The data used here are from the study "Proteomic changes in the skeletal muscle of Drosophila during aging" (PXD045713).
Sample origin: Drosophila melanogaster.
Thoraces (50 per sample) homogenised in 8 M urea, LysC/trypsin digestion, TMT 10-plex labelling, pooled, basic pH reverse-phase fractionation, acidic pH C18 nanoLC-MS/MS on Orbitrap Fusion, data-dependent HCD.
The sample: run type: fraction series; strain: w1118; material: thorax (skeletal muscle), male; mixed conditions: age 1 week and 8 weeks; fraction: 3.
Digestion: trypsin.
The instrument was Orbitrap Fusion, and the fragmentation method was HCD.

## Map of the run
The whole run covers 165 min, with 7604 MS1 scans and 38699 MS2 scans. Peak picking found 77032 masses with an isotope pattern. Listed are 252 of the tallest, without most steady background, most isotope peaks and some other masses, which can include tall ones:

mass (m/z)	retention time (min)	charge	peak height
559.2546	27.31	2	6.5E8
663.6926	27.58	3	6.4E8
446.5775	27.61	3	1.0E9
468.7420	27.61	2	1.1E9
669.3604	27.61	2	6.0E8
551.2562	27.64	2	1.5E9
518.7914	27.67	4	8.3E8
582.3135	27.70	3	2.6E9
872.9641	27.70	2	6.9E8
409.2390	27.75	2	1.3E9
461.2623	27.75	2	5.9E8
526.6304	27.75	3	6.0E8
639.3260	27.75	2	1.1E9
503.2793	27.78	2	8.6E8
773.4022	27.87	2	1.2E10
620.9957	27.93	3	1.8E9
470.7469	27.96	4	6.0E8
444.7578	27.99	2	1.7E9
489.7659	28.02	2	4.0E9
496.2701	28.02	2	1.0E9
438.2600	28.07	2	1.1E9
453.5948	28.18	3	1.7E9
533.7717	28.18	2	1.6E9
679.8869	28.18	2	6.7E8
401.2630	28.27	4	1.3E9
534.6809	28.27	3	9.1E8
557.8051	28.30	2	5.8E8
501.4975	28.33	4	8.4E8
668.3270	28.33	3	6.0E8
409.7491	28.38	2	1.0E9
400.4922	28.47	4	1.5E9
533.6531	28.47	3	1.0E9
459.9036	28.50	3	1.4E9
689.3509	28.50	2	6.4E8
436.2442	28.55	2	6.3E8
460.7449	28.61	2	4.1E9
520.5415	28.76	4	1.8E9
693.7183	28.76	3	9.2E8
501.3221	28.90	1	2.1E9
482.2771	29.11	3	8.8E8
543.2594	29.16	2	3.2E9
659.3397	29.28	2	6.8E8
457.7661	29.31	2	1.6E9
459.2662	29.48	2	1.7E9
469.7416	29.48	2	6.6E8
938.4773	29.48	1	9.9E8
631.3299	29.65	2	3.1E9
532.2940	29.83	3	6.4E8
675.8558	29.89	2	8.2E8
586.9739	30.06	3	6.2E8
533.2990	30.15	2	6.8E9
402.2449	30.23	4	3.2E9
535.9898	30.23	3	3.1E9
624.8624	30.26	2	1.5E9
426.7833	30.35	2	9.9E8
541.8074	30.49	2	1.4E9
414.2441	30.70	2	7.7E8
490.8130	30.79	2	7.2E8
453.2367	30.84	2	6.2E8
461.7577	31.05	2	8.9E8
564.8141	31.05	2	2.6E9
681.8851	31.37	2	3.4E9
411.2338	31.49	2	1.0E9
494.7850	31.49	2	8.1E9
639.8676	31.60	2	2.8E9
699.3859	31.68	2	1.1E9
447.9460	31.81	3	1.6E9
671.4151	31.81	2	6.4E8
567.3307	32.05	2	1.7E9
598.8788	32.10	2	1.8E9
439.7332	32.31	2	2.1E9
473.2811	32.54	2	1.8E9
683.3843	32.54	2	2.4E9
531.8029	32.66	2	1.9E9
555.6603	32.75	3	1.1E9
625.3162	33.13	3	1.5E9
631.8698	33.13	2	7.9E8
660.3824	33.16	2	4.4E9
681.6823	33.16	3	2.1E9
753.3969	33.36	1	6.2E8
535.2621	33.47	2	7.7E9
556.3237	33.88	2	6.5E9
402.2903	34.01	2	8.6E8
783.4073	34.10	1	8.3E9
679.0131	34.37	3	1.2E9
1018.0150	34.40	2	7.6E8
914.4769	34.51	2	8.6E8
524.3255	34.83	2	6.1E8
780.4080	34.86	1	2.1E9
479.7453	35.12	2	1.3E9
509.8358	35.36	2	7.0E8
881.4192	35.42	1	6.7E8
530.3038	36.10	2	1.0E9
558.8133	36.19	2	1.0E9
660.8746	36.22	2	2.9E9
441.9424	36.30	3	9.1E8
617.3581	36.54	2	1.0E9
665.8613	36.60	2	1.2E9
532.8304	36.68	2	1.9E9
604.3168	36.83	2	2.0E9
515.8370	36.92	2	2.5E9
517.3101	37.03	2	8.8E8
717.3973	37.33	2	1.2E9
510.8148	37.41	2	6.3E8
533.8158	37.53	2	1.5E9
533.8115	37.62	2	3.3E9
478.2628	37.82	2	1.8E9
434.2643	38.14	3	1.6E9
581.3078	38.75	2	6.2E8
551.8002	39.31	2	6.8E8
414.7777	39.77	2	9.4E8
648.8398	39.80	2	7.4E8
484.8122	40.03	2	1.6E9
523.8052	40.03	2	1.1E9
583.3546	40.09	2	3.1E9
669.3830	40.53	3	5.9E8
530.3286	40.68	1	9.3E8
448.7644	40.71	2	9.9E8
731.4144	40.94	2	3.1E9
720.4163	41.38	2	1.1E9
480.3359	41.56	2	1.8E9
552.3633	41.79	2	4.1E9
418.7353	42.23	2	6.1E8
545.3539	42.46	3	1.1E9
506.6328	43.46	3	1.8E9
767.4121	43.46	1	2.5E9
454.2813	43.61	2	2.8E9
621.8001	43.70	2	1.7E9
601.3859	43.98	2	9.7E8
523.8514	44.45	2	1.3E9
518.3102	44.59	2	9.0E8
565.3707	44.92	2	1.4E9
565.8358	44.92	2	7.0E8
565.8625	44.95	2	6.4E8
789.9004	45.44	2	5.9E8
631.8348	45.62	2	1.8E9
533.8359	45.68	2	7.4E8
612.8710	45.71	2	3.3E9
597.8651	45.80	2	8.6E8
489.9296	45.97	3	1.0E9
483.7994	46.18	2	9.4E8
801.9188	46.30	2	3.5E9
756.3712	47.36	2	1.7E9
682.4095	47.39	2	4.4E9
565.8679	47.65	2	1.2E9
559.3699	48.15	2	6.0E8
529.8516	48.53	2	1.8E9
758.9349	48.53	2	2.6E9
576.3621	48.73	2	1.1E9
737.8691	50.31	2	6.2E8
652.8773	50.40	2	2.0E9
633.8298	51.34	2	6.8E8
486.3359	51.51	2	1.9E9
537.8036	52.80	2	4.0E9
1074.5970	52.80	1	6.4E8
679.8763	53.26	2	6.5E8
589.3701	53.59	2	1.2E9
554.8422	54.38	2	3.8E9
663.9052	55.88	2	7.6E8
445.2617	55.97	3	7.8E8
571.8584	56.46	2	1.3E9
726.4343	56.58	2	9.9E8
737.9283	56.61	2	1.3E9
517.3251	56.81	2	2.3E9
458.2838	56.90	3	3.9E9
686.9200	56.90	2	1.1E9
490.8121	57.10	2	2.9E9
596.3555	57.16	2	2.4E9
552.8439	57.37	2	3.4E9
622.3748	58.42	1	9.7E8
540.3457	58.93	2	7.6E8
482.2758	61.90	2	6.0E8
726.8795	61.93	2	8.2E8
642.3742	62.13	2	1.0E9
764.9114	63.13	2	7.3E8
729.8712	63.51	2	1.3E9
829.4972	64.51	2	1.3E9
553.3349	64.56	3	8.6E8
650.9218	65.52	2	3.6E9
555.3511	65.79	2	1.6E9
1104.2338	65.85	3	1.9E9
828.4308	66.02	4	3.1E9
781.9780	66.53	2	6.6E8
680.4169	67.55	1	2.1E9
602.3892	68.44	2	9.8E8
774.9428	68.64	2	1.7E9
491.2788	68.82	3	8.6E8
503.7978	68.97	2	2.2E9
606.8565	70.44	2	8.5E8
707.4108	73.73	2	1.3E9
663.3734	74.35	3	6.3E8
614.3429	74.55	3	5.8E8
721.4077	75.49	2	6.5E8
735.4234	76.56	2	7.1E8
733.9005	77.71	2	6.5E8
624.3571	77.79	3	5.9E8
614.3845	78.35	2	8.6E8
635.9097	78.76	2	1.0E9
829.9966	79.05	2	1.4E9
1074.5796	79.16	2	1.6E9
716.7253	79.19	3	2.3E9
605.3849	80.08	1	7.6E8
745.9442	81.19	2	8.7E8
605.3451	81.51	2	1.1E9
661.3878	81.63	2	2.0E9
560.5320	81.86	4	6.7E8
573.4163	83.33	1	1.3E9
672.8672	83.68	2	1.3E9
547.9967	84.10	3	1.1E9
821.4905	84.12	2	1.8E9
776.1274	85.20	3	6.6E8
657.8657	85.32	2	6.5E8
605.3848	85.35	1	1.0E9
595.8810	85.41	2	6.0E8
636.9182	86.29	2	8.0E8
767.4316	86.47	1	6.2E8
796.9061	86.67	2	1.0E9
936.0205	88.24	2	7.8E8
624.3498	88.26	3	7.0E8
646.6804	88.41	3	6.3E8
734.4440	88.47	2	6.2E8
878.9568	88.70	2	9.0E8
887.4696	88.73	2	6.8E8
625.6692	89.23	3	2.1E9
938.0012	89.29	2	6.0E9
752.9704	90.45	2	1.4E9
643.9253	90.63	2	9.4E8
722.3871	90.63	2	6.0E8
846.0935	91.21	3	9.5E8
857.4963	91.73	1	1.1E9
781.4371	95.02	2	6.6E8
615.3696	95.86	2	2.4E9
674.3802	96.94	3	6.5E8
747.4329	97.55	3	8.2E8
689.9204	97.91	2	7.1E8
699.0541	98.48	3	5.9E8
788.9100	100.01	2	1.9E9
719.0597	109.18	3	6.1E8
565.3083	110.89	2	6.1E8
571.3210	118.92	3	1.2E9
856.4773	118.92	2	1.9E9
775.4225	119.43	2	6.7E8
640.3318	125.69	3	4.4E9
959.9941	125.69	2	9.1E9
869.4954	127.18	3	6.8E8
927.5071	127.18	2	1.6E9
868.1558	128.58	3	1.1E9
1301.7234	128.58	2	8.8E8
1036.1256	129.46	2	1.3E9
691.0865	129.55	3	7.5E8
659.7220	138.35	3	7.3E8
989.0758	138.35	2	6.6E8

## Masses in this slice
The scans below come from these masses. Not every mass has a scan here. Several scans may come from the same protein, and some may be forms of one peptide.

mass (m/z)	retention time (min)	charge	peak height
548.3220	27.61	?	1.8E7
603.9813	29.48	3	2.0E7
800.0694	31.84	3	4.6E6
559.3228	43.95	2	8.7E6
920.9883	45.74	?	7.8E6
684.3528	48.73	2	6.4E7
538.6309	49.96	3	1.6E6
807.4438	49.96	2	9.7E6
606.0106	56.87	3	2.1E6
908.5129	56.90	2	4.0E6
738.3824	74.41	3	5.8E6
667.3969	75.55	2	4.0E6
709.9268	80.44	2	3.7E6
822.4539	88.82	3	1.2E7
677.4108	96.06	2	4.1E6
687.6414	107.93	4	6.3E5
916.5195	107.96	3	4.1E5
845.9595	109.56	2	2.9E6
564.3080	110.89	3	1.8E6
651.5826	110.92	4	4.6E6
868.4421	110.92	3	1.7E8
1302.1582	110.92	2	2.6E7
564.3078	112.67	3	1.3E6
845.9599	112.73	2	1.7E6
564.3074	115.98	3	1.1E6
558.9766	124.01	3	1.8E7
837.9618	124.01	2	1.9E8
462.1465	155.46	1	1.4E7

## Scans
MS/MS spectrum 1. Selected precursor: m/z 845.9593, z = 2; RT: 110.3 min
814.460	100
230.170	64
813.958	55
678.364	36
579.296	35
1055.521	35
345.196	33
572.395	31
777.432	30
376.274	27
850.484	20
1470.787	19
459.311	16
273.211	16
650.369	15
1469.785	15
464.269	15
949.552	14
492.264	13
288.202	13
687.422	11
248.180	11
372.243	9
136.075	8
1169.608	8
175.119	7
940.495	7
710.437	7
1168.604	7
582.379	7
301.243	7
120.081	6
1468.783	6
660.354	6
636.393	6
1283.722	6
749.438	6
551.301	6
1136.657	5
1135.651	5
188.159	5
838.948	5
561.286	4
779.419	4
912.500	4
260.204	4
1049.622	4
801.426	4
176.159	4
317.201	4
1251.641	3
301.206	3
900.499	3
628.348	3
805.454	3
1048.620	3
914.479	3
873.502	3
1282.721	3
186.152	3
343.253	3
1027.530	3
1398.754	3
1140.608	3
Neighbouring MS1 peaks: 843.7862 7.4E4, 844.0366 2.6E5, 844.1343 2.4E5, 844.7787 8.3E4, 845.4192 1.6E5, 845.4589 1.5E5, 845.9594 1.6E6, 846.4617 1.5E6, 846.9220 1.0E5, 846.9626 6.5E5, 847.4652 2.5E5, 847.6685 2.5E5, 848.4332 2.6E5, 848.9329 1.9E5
Proposed sequence: (+229.16)-DFSVVYDLM(+15.99)K(+229.16) [99%]
Protein: 3-hydroxyisobutyrate dehydrogenase, mitochondrial (Hibadh, Q9V8M5)
Peak identities: {"parent-CH4SO²⁺+i": 814.460, "tag ion": 230.170, "parent-CH4SO²⁺": 813.958, "b(4)": 678.364, "b(3)": 579.296, "b(7)": 1055.521, "b(1)": 345.196, "y(3)-CH4SO": 572.395, "b(5)": 777.432, "y(1)": 376.274, "y(5)-CH4SO": 850.484, "y(2)-CH4SO": 459.311, "a(4)": 650.369, "a(2)": 464.269, "y(6)-CH4SO": 949.552, "b(2)": 492.264, "y(4)-CH4SO": 687.422, "Y immonium": 136.075, "b(8)+i": 1169.608, "b(6)": 940.495, "b(8)": 1168.604, "F immonium": 120.081, "b(4)-H2O": 660.354, "y(3)": 636.393, "a(5)": 749.438, "a(3)": 551.301, "y(8)-CH4SO+i": 1136.657, "y(8)-CH4SO": 1135.651, "b(3)-H2O": 561.286, "a(6)": 912.500, "a(1)": 317.201, "b(9)-CH4SO": 1251.641, "y(7)-CH4SO": 1048.620, "y(5)": 914.479, "y(9)-CH4SO": 1282.721, "a(7)": 1027.530, "a(8)": 1140.608}

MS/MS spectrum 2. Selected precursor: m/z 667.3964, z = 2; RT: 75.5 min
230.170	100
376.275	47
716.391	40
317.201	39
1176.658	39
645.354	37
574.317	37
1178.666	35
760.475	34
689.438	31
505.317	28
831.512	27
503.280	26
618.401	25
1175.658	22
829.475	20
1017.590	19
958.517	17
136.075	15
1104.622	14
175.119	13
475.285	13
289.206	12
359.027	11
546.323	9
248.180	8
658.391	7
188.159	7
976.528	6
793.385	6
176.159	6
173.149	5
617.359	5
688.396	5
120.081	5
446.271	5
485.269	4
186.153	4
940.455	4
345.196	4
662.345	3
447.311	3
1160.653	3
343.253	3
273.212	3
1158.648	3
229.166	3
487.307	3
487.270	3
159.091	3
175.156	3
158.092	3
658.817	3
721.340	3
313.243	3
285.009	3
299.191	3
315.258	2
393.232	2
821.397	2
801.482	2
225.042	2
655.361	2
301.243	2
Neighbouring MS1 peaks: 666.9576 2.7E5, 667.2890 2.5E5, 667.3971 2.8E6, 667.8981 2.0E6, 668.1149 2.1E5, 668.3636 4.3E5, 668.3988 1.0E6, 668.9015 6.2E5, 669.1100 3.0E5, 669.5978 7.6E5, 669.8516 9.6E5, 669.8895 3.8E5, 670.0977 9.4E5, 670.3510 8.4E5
Proposed sequence: (+229.16)-SWAAALEK(+229.16) [99%]
Protein: Transcription termination factor 5, mitochondrial (mTerf5, Q9VEB4)
Peak identities: {"tag ion": 230.170, "y(1)": 376.275, "b(5)": 716.391, "b(1)": 317.201, "b(4)": 645.354, "b(3)": 574.317, "y(5)": 760.475, "y(4)": 689.438, "y(2)": 505.317, "y(6)": 831.512, "b(2)": 503.280, "y(3)": 618.401, "b(6)": 829.475, "y(7)": 1017.590, "b(7)": 958.517, "a(2)": 475.285, "a(1)": 289.206, "a(3)": 546.323, "parent-H2O²⁺": 658.391, "a(4)": 617.359, "a(5)": 688.396, "b(2)-H2O": 485.269, "y(2)-H2O": 487.307, "W immonium": 159.091, "a(6)": 801.482}

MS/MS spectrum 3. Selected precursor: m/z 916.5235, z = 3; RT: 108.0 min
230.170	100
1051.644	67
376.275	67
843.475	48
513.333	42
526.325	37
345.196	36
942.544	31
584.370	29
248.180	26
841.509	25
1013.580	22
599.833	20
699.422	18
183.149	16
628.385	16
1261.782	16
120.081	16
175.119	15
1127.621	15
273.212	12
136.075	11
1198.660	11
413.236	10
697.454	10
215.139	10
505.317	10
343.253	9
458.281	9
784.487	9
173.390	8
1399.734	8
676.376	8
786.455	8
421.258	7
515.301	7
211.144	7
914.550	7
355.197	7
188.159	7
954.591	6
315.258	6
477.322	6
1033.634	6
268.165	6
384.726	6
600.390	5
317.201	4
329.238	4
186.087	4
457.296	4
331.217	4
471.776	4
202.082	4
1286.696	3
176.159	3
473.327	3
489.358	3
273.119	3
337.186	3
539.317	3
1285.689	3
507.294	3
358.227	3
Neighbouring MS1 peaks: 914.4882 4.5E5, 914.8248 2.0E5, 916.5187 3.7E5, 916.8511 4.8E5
Proposed sequence: (+229.16)-DLGLASGVANASNSPIPLGSLAHK(+229.16) [90%]
Protein: 3-hydroxyisobutyrate dehydrogenase, mitochondrial (Hibadh, Q9V8M5)
Peak identities: {"tag ion": 230.170, "y(8)": 1051.644, "y(1)": 376.275, "b(7)": 843.475, "y(2)": 513.333, "y(8)²⁺": 526.325, "b(1)": 345.196, "b(8)": 942.544, "y(3)": 584.370, "y(6)": 841.509, "b(9)": 1013.580, "b(5)": 699.422, "int. PI-CO": 183.149, "b(4)": 628.385, "y(10)": 1261.782, "b(10)": 1127.621, "b(11)": 1198.660, "y(4)": 697.454, "b(2)": 458.281, "y(5)": 784.487, "b(13)": 1399.734, "b(6)": 786.455, "y(6)²⁺": 421.258, "b(3)": 515.301, "int. PI": 211.144, "a(8)": 914.550, "int. PLGS": 355.197, "y(7)": 954.591, "y(8)-H2O": 1033.634, "int. PLG": 268.165, "a(4)": 600.390, "a(1)": 317.201, "int. AN": 186.087, "int. SN": 202.082, "b(12)+i": 1286.696, "int. NAS": 273.119, "int. PLGSLA": 539.317, "b(12)": 1285.689}

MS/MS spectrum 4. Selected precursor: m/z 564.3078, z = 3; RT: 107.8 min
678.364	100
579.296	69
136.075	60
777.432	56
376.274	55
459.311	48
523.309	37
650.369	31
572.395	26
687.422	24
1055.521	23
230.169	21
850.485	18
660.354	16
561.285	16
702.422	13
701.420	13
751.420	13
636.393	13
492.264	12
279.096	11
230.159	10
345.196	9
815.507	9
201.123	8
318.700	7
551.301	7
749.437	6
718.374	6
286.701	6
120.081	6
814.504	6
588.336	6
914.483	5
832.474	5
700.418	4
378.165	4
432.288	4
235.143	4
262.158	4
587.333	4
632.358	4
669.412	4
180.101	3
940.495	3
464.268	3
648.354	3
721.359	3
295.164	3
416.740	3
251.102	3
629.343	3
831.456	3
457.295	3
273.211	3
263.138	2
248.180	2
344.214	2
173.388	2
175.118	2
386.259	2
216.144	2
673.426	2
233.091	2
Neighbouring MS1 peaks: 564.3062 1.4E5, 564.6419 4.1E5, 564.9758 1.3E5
The same neutral mass as scan 1, in a different charge state, but 3 min earlier. Recurring here: scan 1's b(3), b(4), b(5), b(6), b(7), y(1), y(3) and y(5).
Proposed sequence: (+229.16)-DFSVVYDLM(+15.99)K(+229.16) [99%]
Protein: 3-hydroxyisobutyrate dehydrogenase, mitochondrial (Hibadh, Q9V8M5)
Peak identities: {"b(4)": 678.364, "b(3)": 579.296, "Y immonium": 136.075, "b(5)": 777.432, "y(1)": 376.274, "y(2)-CH4SO": 459.311, "y(2)": 523.309, "a(4)": 650.369, "y(3)-CH4SO": 572.395, "y(4)-CH4SO": 687.422, "b(7)": 1055.521, "tag ion": 230.169, "y(5)-CH4SO": 850.485, "b(4)-H2O": 660.354, "b(3)-H2O": 561.285, "y(4)": 751.420, "y(3)": 636.393, "b(2)": 492.264, "int. YD": 279.096, "y(2)-CH4SO²⁺": 230.159, "b(1)": 345.196, "y(3)²⁺": 318.700, "a(3)": 551.301, "a(5)": 749.437, "y(3)-CH4SO²⁺": 286.701, "F immonium": 120.081, "y(5)": 914.483, "int. VYD": 378.165, "int. VY-CO": 235.143, "y(2)²⁺": 262.158, "b(6)": 940.495, "a(2)": 464.268, "int. YD-CO": 251.102, "int. VY": 263.138}

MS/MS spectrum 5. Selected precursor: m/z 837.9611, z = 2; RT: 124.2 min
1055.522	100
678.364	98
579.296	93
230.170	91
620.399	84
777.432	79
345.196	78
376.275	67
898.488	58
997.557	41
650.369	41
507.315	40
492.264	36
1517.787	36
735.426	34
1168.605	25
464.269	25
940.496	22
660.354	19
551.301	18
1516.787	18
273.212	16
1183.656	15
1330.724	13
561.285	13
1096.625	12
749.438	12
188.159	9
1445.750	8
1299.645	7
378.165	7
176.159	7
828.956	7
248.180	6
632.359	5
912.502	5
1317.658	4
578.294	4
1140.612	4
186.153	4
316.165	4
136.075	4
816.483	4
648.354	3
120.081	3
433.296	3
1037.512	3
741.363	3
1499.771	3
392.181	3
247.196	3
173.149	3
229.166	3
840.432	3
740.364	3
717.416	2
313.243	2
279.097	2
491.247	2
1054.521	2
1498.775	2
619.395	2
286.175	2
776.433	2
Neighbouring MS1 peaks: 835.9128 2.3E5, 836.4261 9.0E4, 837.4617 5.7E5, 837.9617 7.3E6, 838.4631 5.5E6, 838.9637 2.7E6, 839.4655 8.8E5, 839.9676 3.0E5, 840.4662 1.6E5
Against scan 4, the neutral mass is about 15.99 Da lighter. Shared peaks include scan 4's b(1), b(2), b(3), b(4), b(5), b(6), b(7) and y(1). Shifted by that mass: scan 4's y(2) to 507.315, y(3) to 620.399, y(4) to 735.426, y(5) to 898.488.
Proposed sequence: (+229.16)-DFSVVYDLMK(+229.16) [99%]
Protein: 3-hydroxyisobutyrate dehydrogenase, mitochondrial (Hibadh, Q9V8M5)
Peak identities: {"b(7)": 1055.522, "b(4)": 678.364, "b(3)": 579.296, "tag ion": 230.170, "y(3)": 620.399, "b(5)": 777.432, "b(1)": 345.196, "y(1)": 376.275, "y(5)": 898.488, "y(6)": 997.557, "a(4)": 650.369, "y(2)": 507.315, "b(2)": 492.264, "y(4)": 735.426, "b(8)": 1168.605, "a(2)": 464.269, "b(6)": 940.496, "b(4)-H2O": 660.354, "a(3)": 551.301, "y(8)": 1183.656, "y(9)": 1330.724, "b(3)-H2O": 561.285, "y(7)": 1096.625, "a(5)": 749.438, "b(9)": 1299.645, "int. VYD": 378.165, "parent-H2O²⁺": 828.956, "a(6)": 912.502, "a(8)": 1140.612, "Y immonium": 136.075, "F immonium": 120.081, "b(7)-H2O": 1037.512, "int. YDL": 392.181, "y(4)-H2O": 717.416, "int. YD": 279.097, "int. VYDL": 491.247, "int. SVV": 286.175}

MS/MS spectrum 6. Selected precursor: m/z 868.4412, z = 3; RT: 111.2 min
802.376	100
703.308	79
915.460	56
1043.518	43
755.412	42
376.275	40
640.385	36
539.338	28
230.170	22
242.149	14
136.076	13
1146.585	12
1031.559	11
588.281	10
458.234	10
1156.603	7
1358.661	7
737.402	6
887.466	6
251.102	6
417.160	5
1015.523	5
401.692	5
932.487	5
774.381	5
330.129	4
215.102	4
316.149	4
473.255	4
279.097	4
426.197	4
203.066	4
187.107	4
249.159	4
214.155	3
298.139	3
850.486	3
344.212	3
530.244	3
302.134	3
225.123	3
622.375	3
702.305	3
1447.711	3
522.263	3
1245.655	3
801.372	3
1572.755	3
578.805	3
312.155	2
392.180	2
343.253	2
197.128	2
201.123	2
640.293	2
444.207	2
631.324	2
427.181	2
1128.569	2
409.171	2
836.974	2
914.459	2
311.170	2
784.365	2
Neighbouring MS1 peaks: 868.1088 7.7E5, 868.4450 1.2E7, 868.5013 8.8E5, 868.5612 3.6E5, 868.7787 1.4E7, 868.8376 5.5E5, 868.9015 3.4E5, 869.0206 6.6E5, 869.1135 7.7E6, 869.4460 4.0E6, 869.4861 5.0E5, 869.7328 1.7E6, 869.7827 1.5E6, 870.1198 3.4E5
Proposed sequence: (+229.16)-NEDDVLQLSDVDYLDTYK(+229.16) [99%]
Protein: RH46018p (Ar2, Q8SXE8)
Peak identities: {"b(5)": 802.376, "b(4)": 703.308, "b(6)": 915.460, "b(7)": 1043.518, "y(4)": 755.412, "y(1)": 376.275, "y(3)": 640.385, "y(2)": 539.338, "tag ion": 230.170, "int. LQ": 242.149, "Y immonium": 136.076, "y(7)": 1146.585, "y(6)": 1031.559, "b(3)": 588.281, "b(8)": 1156.603, "b(10)": 1358.661, "y(4)-H2O": 737.402, "a(6)": 887.466, "int. DY-CO": 251.102, "int. SDVD": 417.160, "a(7)": 1015.523, "a(5)": 774.381, "int. DDV": 330.129, "int. DV": 215.102, "int. LSD": 316.149, "b(2)": 473.255, "int. DY": 279.097, "int. SD": 203.066, "int. DV-CO": 187.107, "int. LQ-CO": 214.155, "int. LSD-H2O": 298.139, "y(5)-H2O": 850.486, "b(1)": 344.212, "int. SDV": 302.134, "y(3)-H2O": 622.375, "y(10)": 1447.711, "y(8)": 1245.655, "b(12)": 1572.755, "int. DYL": 392.180, "int. LS": 201.123, "int. QLSD": 444.207, "y(7)-H2O": 1128.569, "b(5)-H2O": 784.365}

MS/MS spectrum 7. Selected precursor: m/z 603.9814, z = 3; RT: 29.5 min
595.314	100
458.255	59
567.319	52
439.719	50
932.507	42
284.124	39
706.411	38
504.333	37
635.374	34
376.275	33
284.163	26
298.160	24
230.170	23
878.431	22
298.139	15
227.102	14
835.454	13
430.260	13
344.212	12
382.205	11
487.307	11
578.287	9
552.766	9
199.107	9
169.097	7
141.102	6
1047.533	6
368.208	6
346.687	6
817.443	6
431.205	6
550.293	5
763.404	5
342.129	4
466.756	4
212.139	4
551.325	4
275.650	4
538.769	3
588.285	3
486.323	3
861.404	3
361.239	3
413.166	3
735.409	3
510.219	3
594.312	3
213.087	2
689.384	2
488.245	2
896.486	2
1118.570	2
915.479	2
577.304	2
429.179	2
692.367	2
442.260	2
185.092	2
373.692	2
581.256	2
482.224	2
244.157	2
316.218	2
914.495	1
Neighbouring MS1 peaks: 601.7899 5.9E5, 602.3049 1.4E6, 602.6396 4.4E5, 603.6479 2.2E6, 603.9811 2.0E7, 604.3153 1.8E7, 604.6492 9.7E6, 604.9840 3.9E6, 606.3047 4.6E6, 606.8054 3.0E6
Proposed sequence: (+229.16)-NNHPADPEAMQK(+229.16) [99%]
Protein: IP02537p (A0JQ44)
Peak identities: {"b(3)": 595.314, "b(2)": 458.255, "a(3)": 567.319, "b(6)²⁺": 439.719, "y(6)": 932.507, "int. PAD": 284.124, "y(4)": 706.411, "y(2)": 504.333, "y(3)": 635.374, "y(1)": 376.275, "b(3)²⁺": 298.160, "tag ion": 230.170, "b(6)": 878.431, "int. PEA": 298.139, "int. PE": 227.102, "y(5)": 835.454, "a(2)": 430.260, "b(1)": 344.212, "b(5)²⁺": 382.205, "y(2)-NH3": 487.307, "b(3)-NH3": 578.287, "b(8)²⁺": 552.766, "int. PE-CO": 199.107, "int. PA": 169.097, "int. PA-CO": 141.102, "y(7)": 1047.533, "b(4)²⁺": 346.687, "y(5)-H2O": 817.443, "b(6)-NH3²⁺": 431.205, "b(5)": 763.404, "int. DPE": 342.129, "y(6)²⁺": 466.756, "b(9)²⁺": 588.285, "y(2)-H2O": 486.323, "b(6)-NH3": 861.404, "int. ADPE": 413.166, "a(5)": 735.409, "int. PADPE": 510.219, "int. DP": 213.087, "y(4)-NH3": 689.384, "b(7)²⁺": 488.245, "y(8)": 1118.570, "y(6)-NH3": 915.479, "b(3)-H2O": 577.304, "int. PEAM": 429.179, "b(4)": 692.367, "int. DP-CO": 185.092, "b(5)-NH3²⁺": 373.692, "int. PADPEA": 581.256, "y(2)-NH3²⁺": 244.157, "a(1)": 316.218, "y(6)-H2O": 914.495}

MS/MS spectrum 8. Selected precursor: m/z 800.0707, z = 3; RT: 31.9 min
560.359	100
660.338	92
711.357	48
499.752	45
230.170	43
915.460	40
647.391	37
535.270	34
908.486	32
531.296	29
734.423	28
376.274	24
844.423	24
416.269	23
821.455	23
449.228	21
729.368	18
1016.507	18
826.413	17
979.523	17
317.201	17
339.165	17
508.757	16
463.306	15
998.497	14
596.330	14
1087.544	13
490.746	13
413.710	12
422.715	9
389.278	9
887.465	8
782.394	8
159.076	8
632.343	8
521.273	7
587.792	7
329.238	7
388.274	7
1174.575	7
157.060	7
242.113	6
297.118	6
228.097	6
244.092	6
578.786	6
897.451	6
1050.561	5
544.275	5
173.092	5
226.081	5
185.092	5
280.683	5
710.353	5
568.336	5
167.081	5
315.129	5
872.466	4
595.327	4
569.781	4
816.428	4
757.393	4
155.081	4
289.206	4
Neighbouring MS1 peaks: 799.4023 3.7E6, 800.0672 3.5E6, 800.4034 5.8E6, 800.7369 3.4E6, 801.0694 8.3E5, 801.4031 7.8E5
Proposed sequence: (+229.16)-VSDEPSATASSSAASSSSPSK(+229.16) [99%]
Protein: Protein lava lamp (lva, Q8MSS1)
Peak identities: {"y(3)": 560.359, "b(4)": 660.338, "tag ion": 230.170, "b(7)": 915.460, "y(4)": 647.391, "y(7)": 908.486, "b(3)": 531.296, "y(5)": 734.423, "y(1)": 376.274, "b(6)": 844.423, "b(2)": 416.269, "y(6)": 821.455, "b(8)": 1016.507, "b(6)-H2O": 826.413, "y(8)": 979.523, "y(2)": 463.306, "b(8)-H2O": 998.497, "b(9)": 1087.544, "a(7)": 887.465, "int. SA": 159.076, "a(4)": 632.343, "b(1)": 329.238, "a(2)": 388.274, "b(10)": 1174.575, "b(7)-H2O": 897.451, "y(9)": 1050.561, "int. AT": 173.092, "int. PS": 185.092, "y(3)²⁺": 280.683, "int. PS-H2O": 167.081, "a(6)": 816.428, "b(5)": 757.393, "int. AT-H2O": 155.081}

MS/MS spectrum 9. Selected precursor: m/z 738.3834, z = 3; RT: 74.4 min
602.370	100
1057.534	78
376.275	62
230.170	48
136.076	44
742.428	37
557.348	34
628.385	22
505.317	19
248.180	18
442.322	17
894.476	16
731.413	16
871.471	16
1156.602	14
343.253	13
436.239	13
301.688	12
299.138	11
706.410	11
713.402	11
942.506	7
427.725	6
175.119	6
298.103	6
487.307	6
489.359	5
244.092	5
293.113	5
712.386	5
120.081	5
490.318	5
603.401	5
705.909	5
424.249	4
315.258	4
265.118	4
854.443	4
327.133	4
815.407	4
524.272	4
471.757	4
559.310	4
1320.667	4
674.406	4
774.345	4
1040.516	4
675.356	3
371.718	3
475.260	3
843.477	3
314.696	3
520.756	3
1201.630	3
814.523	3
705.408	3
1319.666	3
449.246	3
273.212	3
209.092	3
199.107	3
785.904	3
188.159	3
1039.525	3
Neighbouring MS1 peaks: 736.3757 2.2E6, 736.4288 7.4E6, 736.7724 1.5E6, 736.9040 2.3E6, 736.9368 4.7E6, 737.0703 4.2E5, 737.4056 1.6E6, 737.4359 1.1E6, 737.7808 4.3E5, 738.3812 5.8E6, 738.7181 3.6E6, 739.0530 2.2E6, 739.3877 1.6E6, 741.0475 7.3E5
Proposed sequence: (+229.16)-LVDANEADVYYEPEK(+229.16) [99%]
Protein: leucine--tRNA ligase (LeuRS, Q8MRF8)
Peak identities: {"y(3)": 602.370, "b(8)": 1057.534, "y(1)": 376.275, "tag ion": 230.170, "Y immonium": 136.076, "b(5)": 742.428, "b(3)": 557.348, "b(4)": 628.385, "y(2)": 505.317, "b(2)": 442.322, "y(5)": 894.476, "y(4)": 731.413, "b(6)": 871.471, "b(9)": 1156.602, "b(1)": 343.253, "y(3)²⁺": 301.688, "int. YY-CO": 299.138, "y(4)-H2O": 713.402, "b(7)": 942.506, "y(2)-H2O": 487.307, "int. NE": 244.092, "int. YE": 293.113, "a(1)": 315.258, "int. YE-CO": 265.118, "b(6)-NH3": 854.443, "int. YY": 327.133, "b(10)+i": 1320.667, "b(8)-NH3": 1040.516, "a(6)": 843.477, "y(6)-NH3²⁺": 520.756, "b(10)": 1319.666, "b(8)-H2O": 1039.525}

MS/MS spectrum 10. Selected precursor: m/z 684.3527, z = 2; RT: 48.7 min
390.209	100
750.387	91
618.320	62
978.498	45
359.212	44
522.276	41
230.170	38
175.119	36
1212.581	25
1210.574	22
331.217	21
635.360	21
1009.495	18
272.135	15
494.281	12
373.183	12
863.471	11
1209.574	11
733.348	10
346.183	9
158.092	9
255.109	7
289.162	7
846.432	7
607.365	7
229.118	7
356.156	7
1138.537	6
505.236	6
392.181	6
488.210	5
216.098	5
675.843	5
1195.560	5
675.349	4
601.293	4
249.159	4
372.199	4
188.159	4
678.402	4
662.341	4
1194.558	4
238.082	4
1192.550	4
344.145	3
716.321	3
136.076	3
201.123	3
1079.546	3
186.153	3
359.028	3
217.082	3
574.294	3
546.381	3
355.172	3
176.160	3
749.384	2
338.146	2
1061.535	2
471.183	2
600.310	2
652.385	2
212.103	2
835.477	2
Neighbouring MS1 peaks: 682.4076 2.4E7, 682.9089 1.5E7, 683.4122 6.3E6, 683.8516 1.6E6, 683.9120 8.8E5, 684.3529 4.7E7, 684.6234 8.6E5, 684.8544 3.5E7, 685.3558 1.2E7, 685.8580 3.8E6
Proposed sequence: (+229.16)-EYIDLDTNR [99%]
Protein: non-specific serine/threonine protein kinase (gish, A0A0B4KHL4)
Peak identities: {"y(3)": 390.209, "b(4)": 750.387, "y(5)": 618.320, "b(6)": 978.498, "b(1)": 359.212, "b(2)": 522.276, "tag ion": 230.170, "y(1)": 175.119, "a(1)": 331.217, "b(3)": 635.360, "y(8)": 1009.495, "y(2)-NH3": 272.135, "a(2)": 494.281, "y(3)-NH3": 373.183, "b(5)": 863.471, "y(6)": 733.348, "y(1)-NH3": 158.092, "y(2)": 289.162, "y(7)": 846.432, "a(3)": 607.365, "int. ID": 229.118, "y(4)": 505.236, "int. YID": 392.181, "y(4)-NH3": 488.210, "int. TN": 216.098, "parent-NH3²⁺": 675.843, "parent-H2O²⁺": 675.349, "y(5)-NH3": 601.293, "y(3)-H2O": 372.199, "int. DLD": 344.145, "y(6)-NH3": 716.321, "Y immonium": 136.076, "int. ID-CO": 201.123, "b(7)": 1079.546, "int. DT": 217.082, "b(7)-H2O": 1061.535, "y(5)-H2O": 600.310, "a(5)": 835.477}

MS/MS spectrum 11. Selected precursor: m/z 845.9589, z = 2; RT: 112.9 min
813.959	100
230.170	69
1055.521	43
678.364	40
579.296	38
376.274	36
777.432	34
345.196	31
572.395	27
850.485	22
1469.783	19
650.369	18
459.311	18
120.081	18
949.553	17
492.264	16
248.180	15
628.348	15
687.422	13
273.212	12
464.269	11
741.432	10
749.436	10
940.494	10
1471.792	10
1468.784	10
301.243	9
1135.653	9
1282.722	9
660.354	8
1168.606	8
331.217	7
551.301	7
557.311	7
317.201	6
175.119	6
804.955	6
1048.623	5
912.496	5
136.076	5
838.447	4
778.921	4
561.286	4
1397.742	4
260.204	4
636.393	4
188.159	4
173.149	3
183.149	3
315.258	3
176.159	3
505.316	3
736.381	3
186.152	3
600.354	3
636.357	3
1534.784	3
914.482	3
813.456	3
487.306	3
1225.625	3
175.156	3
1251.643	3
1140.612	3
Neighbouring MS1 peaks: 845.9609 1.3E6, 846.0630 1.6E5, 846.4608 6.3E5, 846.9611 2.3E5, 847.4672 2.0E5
The same precursor as scan 1, but 3 min later. The peaks in common include that scan's b(4), b(5), b(6), b(7), b(8), y(1), y(3) and y(5).
Proposed sequence: (+229.16)-DFSVVYDLM(+15.99)K(+229.16) [99%]
Protein: 3-hydroxyisobutyrate dehydrogenase, mitochondrial (Hibadh, Q9V8M5)
Peak identities: {"parent-CH4SO²⁺": 813.959, "tag ion": 230.170, "b(7)": 1055.521, "b(4)": 678.364, "b(3)": 579.296, "y(1)": 376.274, "b(5)": 777.432, "b(1)": 345.196, "y(3)-CH4SO": 572.395, "y(5)-CH4SO": 850.485, "a(4)": 650.369, "y(2)-CH4SO": 459.311, "F immonium": 120.081, "y(6)-CH4SO": 949.553, "b(2)": 492.264, "y(4)-CH4SO": 687.422, "a(2)": 464.269, "a(5)": 749.436, "b(6)": 940.494, "y(8)-CH4SO": 1135.653, "y(9)-CH4SO": 1282.722, "b(4)-H2O": 660.354, "b(8)": 1168.606, "a(3)": 551.301, "a(1)": 317.201, "y(7)-CH4SO": 1048.623, "a(6)": 912.496, "Y immonium": 136.076, "b(3)-H2O": 561.286, "y(3)": 636.393, "y(5)": 914.482, "b(9)-CH4SO": 1251.643, "a(8)": 1140.612}

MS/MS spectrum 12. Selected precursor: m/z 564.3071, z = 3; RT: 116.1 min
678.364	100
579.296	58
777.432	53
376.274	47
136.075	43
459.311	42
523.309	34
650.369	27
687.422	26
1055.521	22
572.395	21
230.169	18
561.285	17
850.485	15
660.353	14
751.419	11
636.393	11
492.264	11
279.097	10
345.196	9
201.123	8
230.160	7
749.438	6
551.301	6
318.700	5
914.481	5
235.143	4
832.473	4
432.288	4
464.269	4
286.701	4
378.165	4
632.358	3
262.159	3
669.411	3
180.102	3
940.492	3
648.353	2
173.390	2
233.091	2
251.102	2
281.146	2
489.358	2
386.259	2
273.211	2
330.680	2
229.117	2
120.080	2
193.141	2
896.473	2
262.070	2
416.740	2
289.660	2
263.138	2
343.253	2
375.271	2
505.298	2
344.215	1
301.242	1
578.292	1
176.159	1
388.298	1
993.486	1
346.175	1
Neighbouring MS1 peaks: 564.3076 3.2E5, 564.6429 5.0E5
The same precursor as scan 4, but 8 min later. Recurring here: scan 4's b(7), y(1), y(2), y(2)²⁺, y(3), y(3)²⁺, y(4) and y(5).
Proposed sequence: (+229.16)-DFSVVYDLM(+15.99)K(+229.16) [99%]
Protein: 3-hydroxyisobutyrate dehydrogenase, mitochondrial (Hibadh, Q9V8M5)
Peak identities: {"b(4)": 678.364, "b(3)": 579.296, "b(5)": 777.432, "y(1)": 376.274, "Y immonium": 136.075, "y(2)-CH4SO": 459.311, "y(2)": 523.309, "a(4)": 650.369, "y(4)-CH4SO": 687.422, "b(7)": 1055.521, "y(3)-CH4SO": 572.395, "tag ion": 230.169, "b(3)-H2O": 561.285, "y(5)-CH4SO": 850.485, "b(4)-H2O": 660.353, "y(4)": 751.419, "y(3)": 636.393, "b(2)": 492.264, "int. YD": 279.097, "b(1)": 345.196, "int. DL-CO": 201.123, "y(2)-CH4SO²⁺": 230.160, "a(5)": 749.438, "a(3)": 551.301, "y(3)²⁺": 318.700, "y(5)": 914.481, "int. VY-CO": 235.143, "a(2)": 464.269, "y(3)-CH4SO²⁺": 286.701, "int. VYD": 378.165, "y(2)²⁺": 262.159, "b(6)": 940.492, "int. YD-CO": 251.102, "int. DL": 229.117, "F immonium": 120.080, "y(5)-H2O": 896.473, "int. VY": 263.138, "y(2)-H2O": 505.298}

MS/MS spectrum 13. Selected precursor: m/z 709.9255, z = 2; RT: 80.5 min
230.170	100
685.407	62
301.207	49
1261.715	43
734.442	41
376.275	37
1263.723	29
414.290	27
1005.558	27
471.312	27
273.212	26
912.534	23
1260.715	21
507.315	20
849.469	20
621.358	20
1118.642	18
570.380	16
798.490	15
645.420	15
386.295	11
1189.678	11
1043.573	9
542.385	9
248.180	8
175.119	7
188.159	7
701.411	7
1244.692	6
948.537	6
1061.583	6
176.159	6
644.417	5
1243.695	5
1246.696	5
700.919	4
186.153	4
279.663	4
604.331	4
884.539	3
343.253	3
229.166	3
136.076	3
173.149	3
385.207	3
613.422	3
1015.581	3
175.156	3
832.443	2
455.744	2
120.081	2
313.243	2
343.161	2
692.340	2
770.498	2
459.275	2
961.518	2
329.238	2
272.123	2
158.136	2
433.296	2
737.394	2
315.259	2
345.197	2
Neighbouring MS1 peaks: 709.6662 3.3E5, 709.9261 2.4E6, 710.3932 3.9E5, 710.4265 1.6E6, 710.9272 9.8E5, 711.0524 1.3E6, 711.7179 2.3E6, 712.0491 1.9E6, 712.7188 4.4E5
Proposed sequence: (+229.16)-ALGVDLNMK(+229.16) [99%]
Protein: IP02537p (A0JQ44)
Peak identities: {"tag ion": 230.170, "b(5)": 685.407, "b(1)": 301.207, "y(4)": 734.442, "y(1)": 376.275, "b(2)": 414.290, "y(7)": 1005.558, "b(3)": 471.312, "a(1)": 273.212, "b(7)": 912.534, "y(2)": 507.315, "y(5)": 849.469, "y(3)": 621.358, "y(8)": 1118.642, "b(4)": 570.380, "b(6)": 798.490, "a(2)": 386.295, "b(8)": 1043.573, "a(4)": 542.385, "parent-NH3²⁺": 701.411, "y(6)": 948.537, "parent-H2O²⁺": 700.919, "y(3)-NH3": 604.331, "a(7)": 884.539, "int. LGVD": 385.207, "a(8)": 1015.581, "y(5)-NH3": 832.443, "int. DLN": 343.161, "a(6)": 770.498, "int. GVD": 272.123}

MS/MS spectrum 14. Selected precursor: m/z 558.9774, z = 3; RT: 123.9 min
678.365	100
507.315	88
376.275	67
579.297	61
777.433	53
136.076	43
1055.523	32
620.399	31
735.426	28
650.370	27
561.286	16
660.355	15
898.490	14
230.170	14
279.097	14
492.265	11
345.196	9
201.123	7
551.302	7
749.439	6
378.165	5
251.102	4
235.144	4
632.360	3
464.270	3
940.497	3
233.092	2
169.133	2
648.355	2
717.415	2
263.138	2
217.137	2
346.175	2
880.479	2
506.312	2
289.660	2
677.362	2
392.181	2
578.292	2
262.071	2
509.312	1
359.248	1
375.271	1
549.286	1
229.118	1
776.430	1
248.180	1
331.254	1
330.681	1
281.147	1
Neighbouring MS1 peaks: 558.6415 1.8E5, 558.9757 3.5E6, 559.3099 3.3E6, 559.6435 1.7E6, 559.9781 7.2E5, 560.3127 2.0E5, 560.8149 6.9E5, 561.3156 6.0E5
The same neutral mass as scan 5, at another charge and at about the same time. Recurring here: scan 5's b(5), b(6), b(7), y(1), y(2), y(3), y(4) and y(5).
Proposed sequence: (+229.16)-DFSVVYDLMK(+229.16) [99%]
Protein: 3-hydroxyisobutyrate dehydrogenase, mitochondrial (Hibadh, Q9V8M5)
Peak identities: {"b(4)": 678.365, "y(2)": 507.315, "y(1)": 376.275, "b(3)": 579.297, "b(5)": 777.433, "Y immonium": 136.076, "b(7)": 1055.523, "y(3)": 620.399, "y(4)": 735.426, "a(4)": 650.370, "b(3)-H2O": 561.286, "b(4)-H2O": 660.355, "y(5)": 898.490, "tag ion": 230.170, "int. YD": 279.097, "b(2)": 492.265, "b(1)": 345.196, "int. DL-CO": 201.123, "a(3)": 551.302, "a(5)": 749.439, "int. VYD": 378.165, "int. YD-CO": 251.102, "int. VY-CO": 235.144, "a(2)": 464.270, "b(6)": 940.497, "y(4)-H2O": 717.415, "int. VY": 263.138, "y(5)-H2O": 880.479, "int. YDL": 392.181, "y(1)-NH3": 359.248, "int. DL": 229.118}

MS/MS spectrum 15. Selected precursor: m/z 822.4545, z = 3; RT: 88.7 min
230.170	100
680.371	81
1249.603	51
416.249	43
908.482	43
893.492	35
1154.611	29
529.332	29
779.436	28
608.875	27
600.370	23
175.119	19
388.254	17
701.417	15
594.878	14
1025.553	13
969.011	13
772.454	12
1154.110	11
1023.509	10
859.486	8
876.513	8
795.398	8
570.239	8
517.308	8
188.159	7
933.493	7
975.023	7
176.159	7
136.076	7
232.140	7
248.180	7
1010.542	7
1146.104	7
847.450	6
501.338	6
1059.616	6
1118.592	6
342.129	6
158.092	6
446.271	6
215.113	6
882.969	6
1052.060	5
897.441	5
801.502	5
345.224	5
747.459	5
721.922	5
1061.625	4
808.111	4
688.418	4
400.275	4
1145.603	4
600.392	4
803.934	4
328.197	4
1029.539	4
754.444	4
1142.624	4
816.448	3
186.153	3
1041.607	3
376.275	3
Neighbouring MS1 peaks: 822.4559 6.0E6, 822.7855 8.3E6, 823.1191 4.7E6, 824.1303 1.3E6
Proposed sequence: (+229.16)-WLATASK(+229.16)PEDIDYATIGR [99%]
Protein: Uncharacterized protein, isoform B (Dmel\CG12355, A8JNT1)
Peak identities: {"tag ion": 230.170, "y(6)": 680.371, "y(11)": 1249.603, "b(1)": 416.249, "y(8)": 908.482, "b(12)²⁺": 893.492, "b(2)": 529.332, "b(10)²⁺": 779.436, "b(7)²⁺": 608.875, "b(3)": 600.370, "y(1)": 175.119, "a(1)": 388.254, "b(4)": 701.417, "y(17)²⁺": 1025.553, "y(16)²⁺": 969.011, "b(5)": 772.454, "y(9)": 1023.509, "b(6)": 859.486, "y(7)": 795.398, "int. PEDID": 570.239, "y(5)": 517.308, "y(15)²⁺": 933.493, "b(13)²⁺": 975.023, "Y immonium": 136.076, "y(2)": 232.140, "b(14)²⁺": 1010.542, "y(13)²⁺": 847.450, "a(2)": 501.338, "int. PED": 342.129, "y(1)-NH3": 158.092, "y(4)": 446.271, "y(2)-NH3": 215.113, "y(14)²⁺": 882.969, "b(15)-H2O²⁺": 1052.060, "y(3)": 345.224, "b(9)²⁺": 721.922, "y(12)²⁺": 803.934, "y(3)-NH3": 328.197, "b(5)-H2O": 754.444, "parent-H2O³⁺": 816.448}

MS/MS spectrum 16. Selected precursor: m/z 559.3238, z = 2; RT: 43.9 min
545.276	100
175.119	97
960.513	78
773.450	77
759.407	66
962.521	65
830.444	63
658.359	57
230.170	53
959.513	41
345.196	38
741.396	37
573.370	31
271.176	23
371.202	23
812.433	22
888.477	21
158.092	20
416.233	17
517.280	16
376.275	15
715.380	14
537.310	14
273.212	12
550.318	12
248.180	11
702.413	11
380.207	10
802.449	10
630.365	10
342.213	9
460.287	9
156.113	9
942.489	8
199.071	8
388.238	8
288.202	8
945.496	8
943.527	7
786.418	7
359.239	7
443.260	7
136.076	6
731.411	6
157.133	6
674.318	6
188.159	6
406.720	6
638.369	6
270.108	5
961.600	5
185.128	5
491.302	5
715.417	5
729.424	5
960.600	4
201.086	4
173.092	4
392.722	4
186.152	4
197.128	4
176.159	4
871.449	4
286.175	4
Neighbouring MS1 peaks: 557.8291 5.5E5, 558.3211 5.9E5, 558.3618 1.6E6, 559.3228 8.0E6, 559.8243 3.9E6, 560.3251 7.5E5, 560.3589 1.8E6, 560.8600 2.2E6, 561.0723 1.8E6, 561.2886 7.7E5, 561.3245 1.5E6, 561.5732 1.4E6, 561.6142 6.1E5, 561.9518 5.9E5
Proposed sequence: (+229.16)-DAEITALR [99%]
Protein: Protein lava lamp (lva, Q8MSS1)
Peak identities: {"b(3)": 545.276, "y(1)": 175.119, "y(7)": 773.450, "b(5)": 759.407, "b(6)": 830.444, "b(4)": 658.359, "tag ion": 230.170, "b(1)": 345.196, "b(5)-H2O": 741.396, "y(5)": 573.370, "y(2)-NH3": 271.176, "b(6)-H2O": 812.433, "y(1)-NH3": 158.092, "b(2)": 416.233, "a(3)": 517.280, "parent-H2O²⁺": 550.318, "y(6)": 702.413, "a(6)": 802.449, "a(4)": 630.365, "y(3)-NH3": 342.213, "y(4)": 460.287, "a(2)": 388.238, "y(2)": 288.202, "b(7)": 943.527, "y(3)": 359.239, "y(4)-NH3": 443.260, "a(5)": 731.411, "int. AL-CO": 157.133, "int. AL": 185.128, "int. AE": 201.086, "int. TA": 173.092, "int. ITA": 286.175}

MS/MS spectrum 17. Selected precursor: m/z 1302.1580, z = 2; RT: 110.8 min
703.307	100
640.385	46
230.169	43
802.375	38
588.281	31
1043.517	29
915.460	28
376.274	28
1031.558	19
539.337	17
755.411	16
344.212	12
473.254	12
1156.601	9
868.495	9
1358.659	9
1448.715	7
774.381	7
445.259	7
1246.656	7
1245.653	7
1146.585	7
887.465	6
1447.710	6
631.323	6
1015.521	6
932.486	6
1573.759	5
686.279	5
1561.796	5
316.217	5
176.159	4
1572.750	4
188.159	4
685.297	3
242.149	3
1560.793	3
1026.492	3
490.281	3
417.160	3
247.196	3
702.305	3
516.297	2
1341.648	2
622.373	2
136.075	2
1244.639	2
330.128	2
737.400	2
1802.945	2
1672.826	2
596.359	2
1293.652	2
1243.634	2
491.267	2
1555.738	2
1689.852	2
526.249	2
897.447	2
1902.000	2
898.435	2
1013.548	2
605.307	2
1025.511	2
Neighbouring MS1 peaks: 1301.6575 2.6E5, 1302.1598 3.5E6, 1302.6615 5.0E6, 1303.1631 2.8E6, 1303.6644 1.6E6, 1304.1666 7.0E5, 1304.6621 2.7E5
Same neutral mass as scan 6, in a different charge state and at about the same time. Shared peaks include that scan's y(1), y(2), y(3), y(4), y(6), y(7), y(8) and y(10).
Proposed sequence: (+229.16)-NEDDVLQLSDVDYLDTYK(+229.16) [99%]
Protein: RH46018p (Ar2, Q8SXE8)
Peak identities: {"b(4)": 703.307, "y(3)": 640.385, "tag ion": 230.169, "b(5)": 802.375, "b(3)": 588.281, "b(7)": 1043.517, "b(6)": 915.460, "y(1)": 376.274, "y(6)": 1031.558, "y(2)": 539.337, "y(4)": 755.411, "b(1)": 344.212, "b(2)": 473.254, "b(8)": 1156.601, "y(5)": 868.495, "b(10)": 1358.659, "y(10)+i": 1448.715, "a(5)": 774.381, "a(2)": 445.259, "y(8)+i": 1246.656, "y(8)": 1245.653, "y(7)": 1146.585, "a(6)": 887.465, "y(10)": 1447.710, "a(7)": 1015.521, "b(12)+i": 1573.759, "b(4)-NH3": 686.279, "y(11)+i": 1561.796, "a(1)": 316.217, "b(12)": 1572.750, "b(4)-H2O": 685.297, "int. LQ": 242.149, "y(11)": 1560.793, "b(7)-NH3": 1026.492, "int. SDVD": 417.160, "y(3)-H2O": 622.373, "Y immonium": 136.075, "b(9)+i": 1244.639, "int. DDV": 330.128, "y(4)-H2O": 737.400, "parent-NH3²⁺": 1293.652, "b(9)": 1243.634, "b(12)-NH3": 1555.738, "b(6)-H2O": 897.447, "b(6)-NH3": 898.435, "y(6)-H2O": 1013.548, "b(7)-H2O": 1025.511}

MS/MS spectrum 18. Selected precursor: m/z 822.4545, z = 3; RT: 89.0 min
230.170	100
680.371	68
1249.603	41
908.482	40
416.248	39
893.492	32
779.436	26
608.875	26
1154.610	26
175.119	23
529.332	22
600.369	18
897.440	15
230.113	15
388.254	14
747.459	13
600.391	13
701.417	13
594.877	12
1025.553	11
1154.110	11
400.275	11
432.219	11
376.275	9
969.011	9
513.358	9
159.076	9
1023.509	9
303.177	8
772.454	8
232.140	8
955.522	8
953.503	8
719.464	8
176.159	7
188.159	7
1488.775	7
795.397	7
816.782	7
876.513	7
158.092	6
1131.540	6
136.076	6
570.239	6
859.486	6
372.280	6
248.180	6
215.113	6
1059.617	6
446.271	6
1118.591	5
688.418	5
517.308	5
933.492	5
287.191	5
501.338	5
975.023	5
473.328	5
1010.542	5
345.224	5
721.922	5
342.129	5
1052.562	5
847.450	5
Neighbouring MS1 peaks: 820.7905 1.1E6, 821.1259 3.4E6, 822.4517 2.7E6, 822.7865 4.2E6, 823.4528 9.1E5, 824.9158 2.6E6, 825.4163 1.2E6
Same precursor as scan 15 and at about the same time. Shared peaks include scan 15's y(7), y(8), y(9), y(11), y(13)²⁺, y(15)²⁺, y(16)²⁺ and y(17)²⁺.
Proposed sequence: (+229.16)-WLATASK(+229.16)PEDIDYATIGR [99%]
Protein: Uncharacterized protein, isoform B (Dmel\CG12355, A8JNT1)
Peak identities: {"tag ion": 230.170, "y(6)": 680.371, "y(11)": 1249.603, "y(8)": 908.482, "b(1)": 416.248, "b(12)²⁺": 893.492, "b(10)²⁺": 779.436, "b(7)²⁺": 608.875, "y(1)": 175.119, "b(2)": 529.332, "b(3)": 600.369, "a(1)": 388.254, "b(4)": 701.417, "y(17)²⁺": 1025.553, "y(16)²⁺": 969.011, "int. AS": 159.076, "y(9)": 1023.509, "b(5)": 772.454, "y(2)": 232.140, "y(7)": 795.397, "parent-NH3³⁺": 816.782, "y(1)-NH3": 158.092, "Y immonium": 136.076, "int. PEDID": 570.239, "b(6)": 859.486, "y(2)-NH3": 215.113, "y(4)": 446.271, "y(5)": 517.308, "y(15)²⁺": 933.492, "a(2)": 501.338, "b(13)²⁺": 975.023, "b(14)²⁺": 1010.542, "y(3)": 345.224, "b(9)²⁺": 721.922, "int. PED": 342.129, "y(13)²⁺": 847.450}

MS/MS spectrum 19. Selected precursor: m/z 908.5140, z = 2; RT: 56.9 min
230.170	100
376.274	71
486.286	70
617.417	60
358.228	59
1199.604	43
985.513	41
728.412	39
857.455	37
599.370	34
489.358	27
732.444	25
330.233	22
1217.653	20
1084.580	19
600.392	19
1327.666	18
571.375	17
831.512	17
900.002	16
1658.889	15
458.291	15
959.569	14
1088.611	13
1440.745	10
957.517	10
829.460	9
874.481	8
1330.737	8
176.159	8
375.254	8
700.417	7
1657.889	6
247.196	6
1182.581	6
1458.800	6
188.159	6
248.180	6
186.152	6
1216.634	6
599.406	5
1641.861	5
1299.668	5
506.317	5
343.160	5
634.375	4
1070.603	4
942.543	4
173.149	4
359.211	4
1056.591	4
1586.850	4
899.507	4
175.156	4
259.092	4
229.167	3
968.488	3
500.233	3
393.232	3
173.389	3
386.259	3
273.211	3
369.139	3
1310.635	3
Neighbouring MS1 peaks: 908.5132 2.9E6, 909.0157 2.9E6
Proposed sequence: (+229.16)-QQIEEQVDQIK(+229.16) [99%]
Protein: Protein lava lamp (lva, Q8MSS1)
Peak identities: {"tag ion": 230.170, "y(1)": 376.274, "b(2)": 486.286, "y(3)": 617.417, "b(1)": 358.228, "b(8)": 1199.604, "b(6)": 985.513, "b(4)": 728.412, "b(5)": 857.455, "b(3)": 599.370, "y(2)": 489.358, "y(4)": 732.444, "a(1)": 330.233, "y(8)": 1217.653, "b(7)": 1084.580, "y(3)-NH3": 600.392, "b(9)": 1327.666, "a(3)": 571.375, "y(5)": 831.512, "parent-NH3²⁺": 900.002, "a(2)": 458.291, "y(6)": 959.569, "y(7)": 1088.611, "b(10)": 1440.745, "a(6)": 957.517, "a(5)": 829.460, "y(9)": 1330.737, "a(4)": 700.417, "b(8)-NH3": 1182.581, "y(10)": 1458.800, "y(3)-H2O": 599.406, "a(9)": 1299.668, "int. QVD": 343.160, "y(7)-H2O": 1070.603, "y(6)-NH3": 942.543, "a(7)": 1056.591, "parent-H2O²⁺": 899.507, "int. EE": 259.092, "b(6)-NH3": 968.488, "int. QIEE": 500.233, "b(9)-NH3": 1310.635}

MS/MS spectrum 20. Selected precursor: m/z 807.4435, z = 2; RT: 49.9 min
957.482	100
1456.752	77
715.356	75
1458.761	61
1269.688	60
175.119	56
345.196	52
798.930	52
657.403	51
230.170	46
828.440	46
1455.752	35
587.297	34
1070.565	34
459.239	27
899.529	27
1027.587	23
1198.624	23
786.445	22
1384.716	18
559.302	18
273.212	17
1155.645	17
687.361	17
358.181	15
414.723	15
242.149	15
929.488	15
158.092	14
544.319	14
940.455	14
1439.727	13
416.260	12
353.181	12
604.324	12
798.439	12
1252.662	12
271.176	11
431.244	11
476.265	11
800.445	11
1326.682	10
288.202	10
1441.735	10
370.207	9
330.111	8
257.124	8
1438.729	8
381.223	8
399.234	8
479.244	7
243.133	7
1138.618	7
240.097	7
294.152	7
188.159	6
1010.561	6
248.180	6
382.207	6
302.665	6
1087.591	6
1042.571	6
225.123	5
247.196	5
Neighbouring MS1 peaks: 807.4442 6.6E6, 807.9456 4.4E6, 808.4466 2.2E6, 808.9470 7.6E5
Proposed sequence: (+229.16)-DNQQLELQQLR [99%]
Protein: Protein lava lamp (lva, Q8MSS1)
Peak identities: {"b(6)": 957.482, "b(4)": 715.356, "y(10)": 1269.688, "y(1)": 175.119, "b(1)": 345.196, "parent-NH3²⁺": 798.930, "y(5)": 657.403, "tag ion": 230.170, "b(5)": 828.440, "b(3)": 587.297, "b(7)": 1070.565, "b(2)": 459.239, "y(7)": 899.529, "y(8)": 1027.587, "b(8)": 1198.624, "y(6)": 786.445, "a(3)": 559.302, "y(9)": 1155.645, "a(4)": 687.361, "int. QL": 242.149, "a(6)": 929.488, "y(1)-NH3": 158.092, "y(4)": 544.319, "b(6)-NH3": 940.455, "y(3)": 416.260, "parent-H2O²⁺": 798.439, "y(10)-NH3": 1252.662, "y(2)-NH3": 271.176, "a(2)": 431.244, "a(5)": 800.445, "b(9)": 1326.682, "y(2)": 288.202, "int. QQL": 370.207, "int. QQ": 257.124, "y(3)-NH3": 399.234, "int. LE": 243.133, "y(9)-NH3": 1138.618, "y(8)-NH3": 1010.561, "a(7)": 1042.571, "int. LE-H2O": 225.123}

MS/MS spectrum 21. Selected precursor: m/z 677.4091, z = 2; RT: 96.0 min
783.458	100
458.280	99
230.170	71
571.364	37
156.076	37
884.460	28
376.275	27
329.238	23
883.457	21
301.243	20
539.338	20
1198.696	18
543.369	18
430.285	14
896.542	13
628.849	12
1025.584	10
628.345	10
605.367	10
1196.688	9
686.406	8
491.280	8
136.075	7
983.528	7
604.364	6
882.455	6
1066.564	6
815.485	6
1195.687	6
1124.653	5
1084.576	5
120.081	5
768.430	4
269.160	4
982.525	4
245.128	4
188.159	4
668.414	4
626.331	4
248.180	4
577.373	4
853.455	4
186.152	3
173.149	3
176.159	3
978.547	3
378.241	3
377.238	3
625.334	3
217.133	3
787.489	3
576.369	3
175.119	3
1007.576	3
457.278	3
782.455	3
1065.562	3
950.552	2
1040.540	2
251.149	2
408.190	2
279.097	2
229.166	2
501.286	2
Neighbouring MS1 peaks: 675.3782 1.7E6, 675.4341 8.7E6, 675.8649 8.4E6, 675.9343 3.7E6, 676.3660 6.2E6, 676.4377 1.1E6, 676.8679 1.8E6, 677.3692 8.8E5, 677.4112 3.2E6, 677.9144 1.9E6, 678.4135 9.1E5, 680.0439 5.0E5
Proposed sequence: (+229.16)-VEIPFYK(+229.16) [99%]
Protein: Peptide deformylase (CG6482, Q9VGY2)
Peak identities: {"y(4)": 783.458, "b(2)": 458.280, "tag ion": 230.170, "b(3)": 571.364, "y(1)": 376.275, "b(1)": 329.238, "a(1)": 301.243, "y(2)": 539.338, "a(3)": 543.369, "a(2)": 430.285, "y(5)": 896.542, "y(6)": 1025.584, "y(3)": 686.406, "Y immonium": 136.075, "b(5)": 815.485, "F immonium": 120.081, "int. PF": 245.128, "b(4)": 668.414, "b(6)": 978.547, "int. PF-CO": 217.133, "a(5)": 787.489, "y(6)-H2O": 1007.576, "a(6)": 950.552, "int. PFY": 408.190}

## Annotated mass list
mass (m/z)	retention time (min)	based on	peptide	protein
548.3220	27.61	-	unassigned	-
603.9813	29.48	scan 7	(+229.16)-NNHPADPEAMQK(+229.16)	IP02537p (A0JQ44)
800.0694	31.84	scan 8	(+229.16)-VSDEPSATASSSAASSSSPSK(+229.16)	lva
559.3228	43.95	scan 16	(+229.16)-DAEITALR	lva
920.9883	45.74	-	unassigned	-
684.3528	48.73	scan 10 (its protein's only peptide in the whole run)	(+229.16)-EYIDLDTNR	gish (rests on one peptide)
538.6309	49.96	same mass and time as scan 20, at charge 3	(+229.16)-DNQQLELQQLR	lva
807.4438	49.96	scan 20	(+229.16)-DNQQLELQQLR	lva
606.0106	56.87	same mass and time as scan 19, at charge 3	(+229.16)-QQIEEQVDQIK(+229.16)	lva
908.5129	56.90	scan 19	(+229.16)-QQIEEQVDQIK(+229.16)	lva
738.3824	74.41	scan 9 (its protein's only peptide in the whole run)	(+229.16)-LVDANEADVYYEPEK(+229.16)	LeuRS (rests on one peptide)
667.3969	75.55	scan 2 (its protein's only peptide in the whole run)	(+229.16)-SWAAALEK(+229.16)	mTerf5 (rests on one peptide)
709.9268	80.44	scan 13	(+229.16)-ALGVDLNMK(+229.16)	IP02537p (A0JQ44)
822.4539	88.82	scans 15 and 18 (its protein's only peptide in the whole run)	(+229.16)-WLATASK(+229.16)PEDIDYATIGR	Uncharacterized protein, isoform B (A8JNT1) (rests on one peptide)
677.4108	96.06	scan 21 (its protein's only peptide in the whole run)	(+229.16)-VEIPFYK(+229.16)	Peptide deformylase (Q9VGY2) (rests on one peptide)
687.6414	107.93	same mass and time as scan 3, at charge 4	(+229.16)-DLGLASGVANASNSPIPLGSLAHK(+229.16)	Hibadh
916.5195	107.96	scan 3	(+229.16)-DLGLASGVANASNSPIPLGSLAHK(+229.16)	Hibadh
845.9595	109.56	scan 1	(+229.16)-DFSVVYDLM(+15.99)K(+229.16)	Hibadh
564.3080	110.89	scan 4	(+229.16)-DFSVVYDLM(+15.99)K(+229.16)	Hibadh
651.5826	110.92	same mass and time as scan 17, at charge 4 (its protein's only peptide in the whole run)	(+229.16)-NEDDVLQLSDVDYLDTYK(+229.16)	Ar2 (rests on one peptide)
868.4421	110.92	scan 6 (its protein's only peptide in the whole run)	(+229.16)-NEDDVLQLSDVDYLDTYK(+229.16)	Ar2 (rests on one peptide)
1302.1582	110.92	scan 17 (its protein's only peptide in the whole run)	(+229.16)-NEDDVLQLSDVDYLDTYK(+229.16)	Ar2 (rests on one peptide)
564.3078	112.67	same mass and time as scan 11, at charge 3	(+229.16)-DFSVVYDLM(+15.99)K(+229.16)	Hibadh
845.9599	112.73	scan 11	(+229.16)-DFSVVYDLM(+15.99)K(+229.16)	Hibadh
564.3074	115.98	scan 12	(+229.16)-DFSVVYDLM(+15.99)K(+229.16)	Hibadh
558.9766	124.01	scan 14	(+229.16)-DFSVVYDLMK(+229.16)	Hibadh
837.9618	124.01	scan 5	(+229.16)-DFSVVYDLMK(+229.16)	Hibadh
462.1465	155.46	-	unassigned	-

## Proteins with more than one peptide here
- Scans 1, 3, 4, 5, 11, 12 and 14: 2 peptides of 3-hydroxyisobutyrate dehydrogenase, mitochondrial (Hibadh, Q9V8M5). These scans cover residues 272-295 and 309-318 of its 324 residues.
- Scans 7 and 13: 2 peptides of IP02537p (A0JQ44). These scans cover residues 25-33 and 122-133 of its 216 residues.
- Scans 8, 16, 19 and 20: 4 peptides of Protein lava lamp (lva, Q8MSS1). These scans cover residues 900-910, 1304-1311, 2196-2206 and 2638-2658 of its 2779 residues.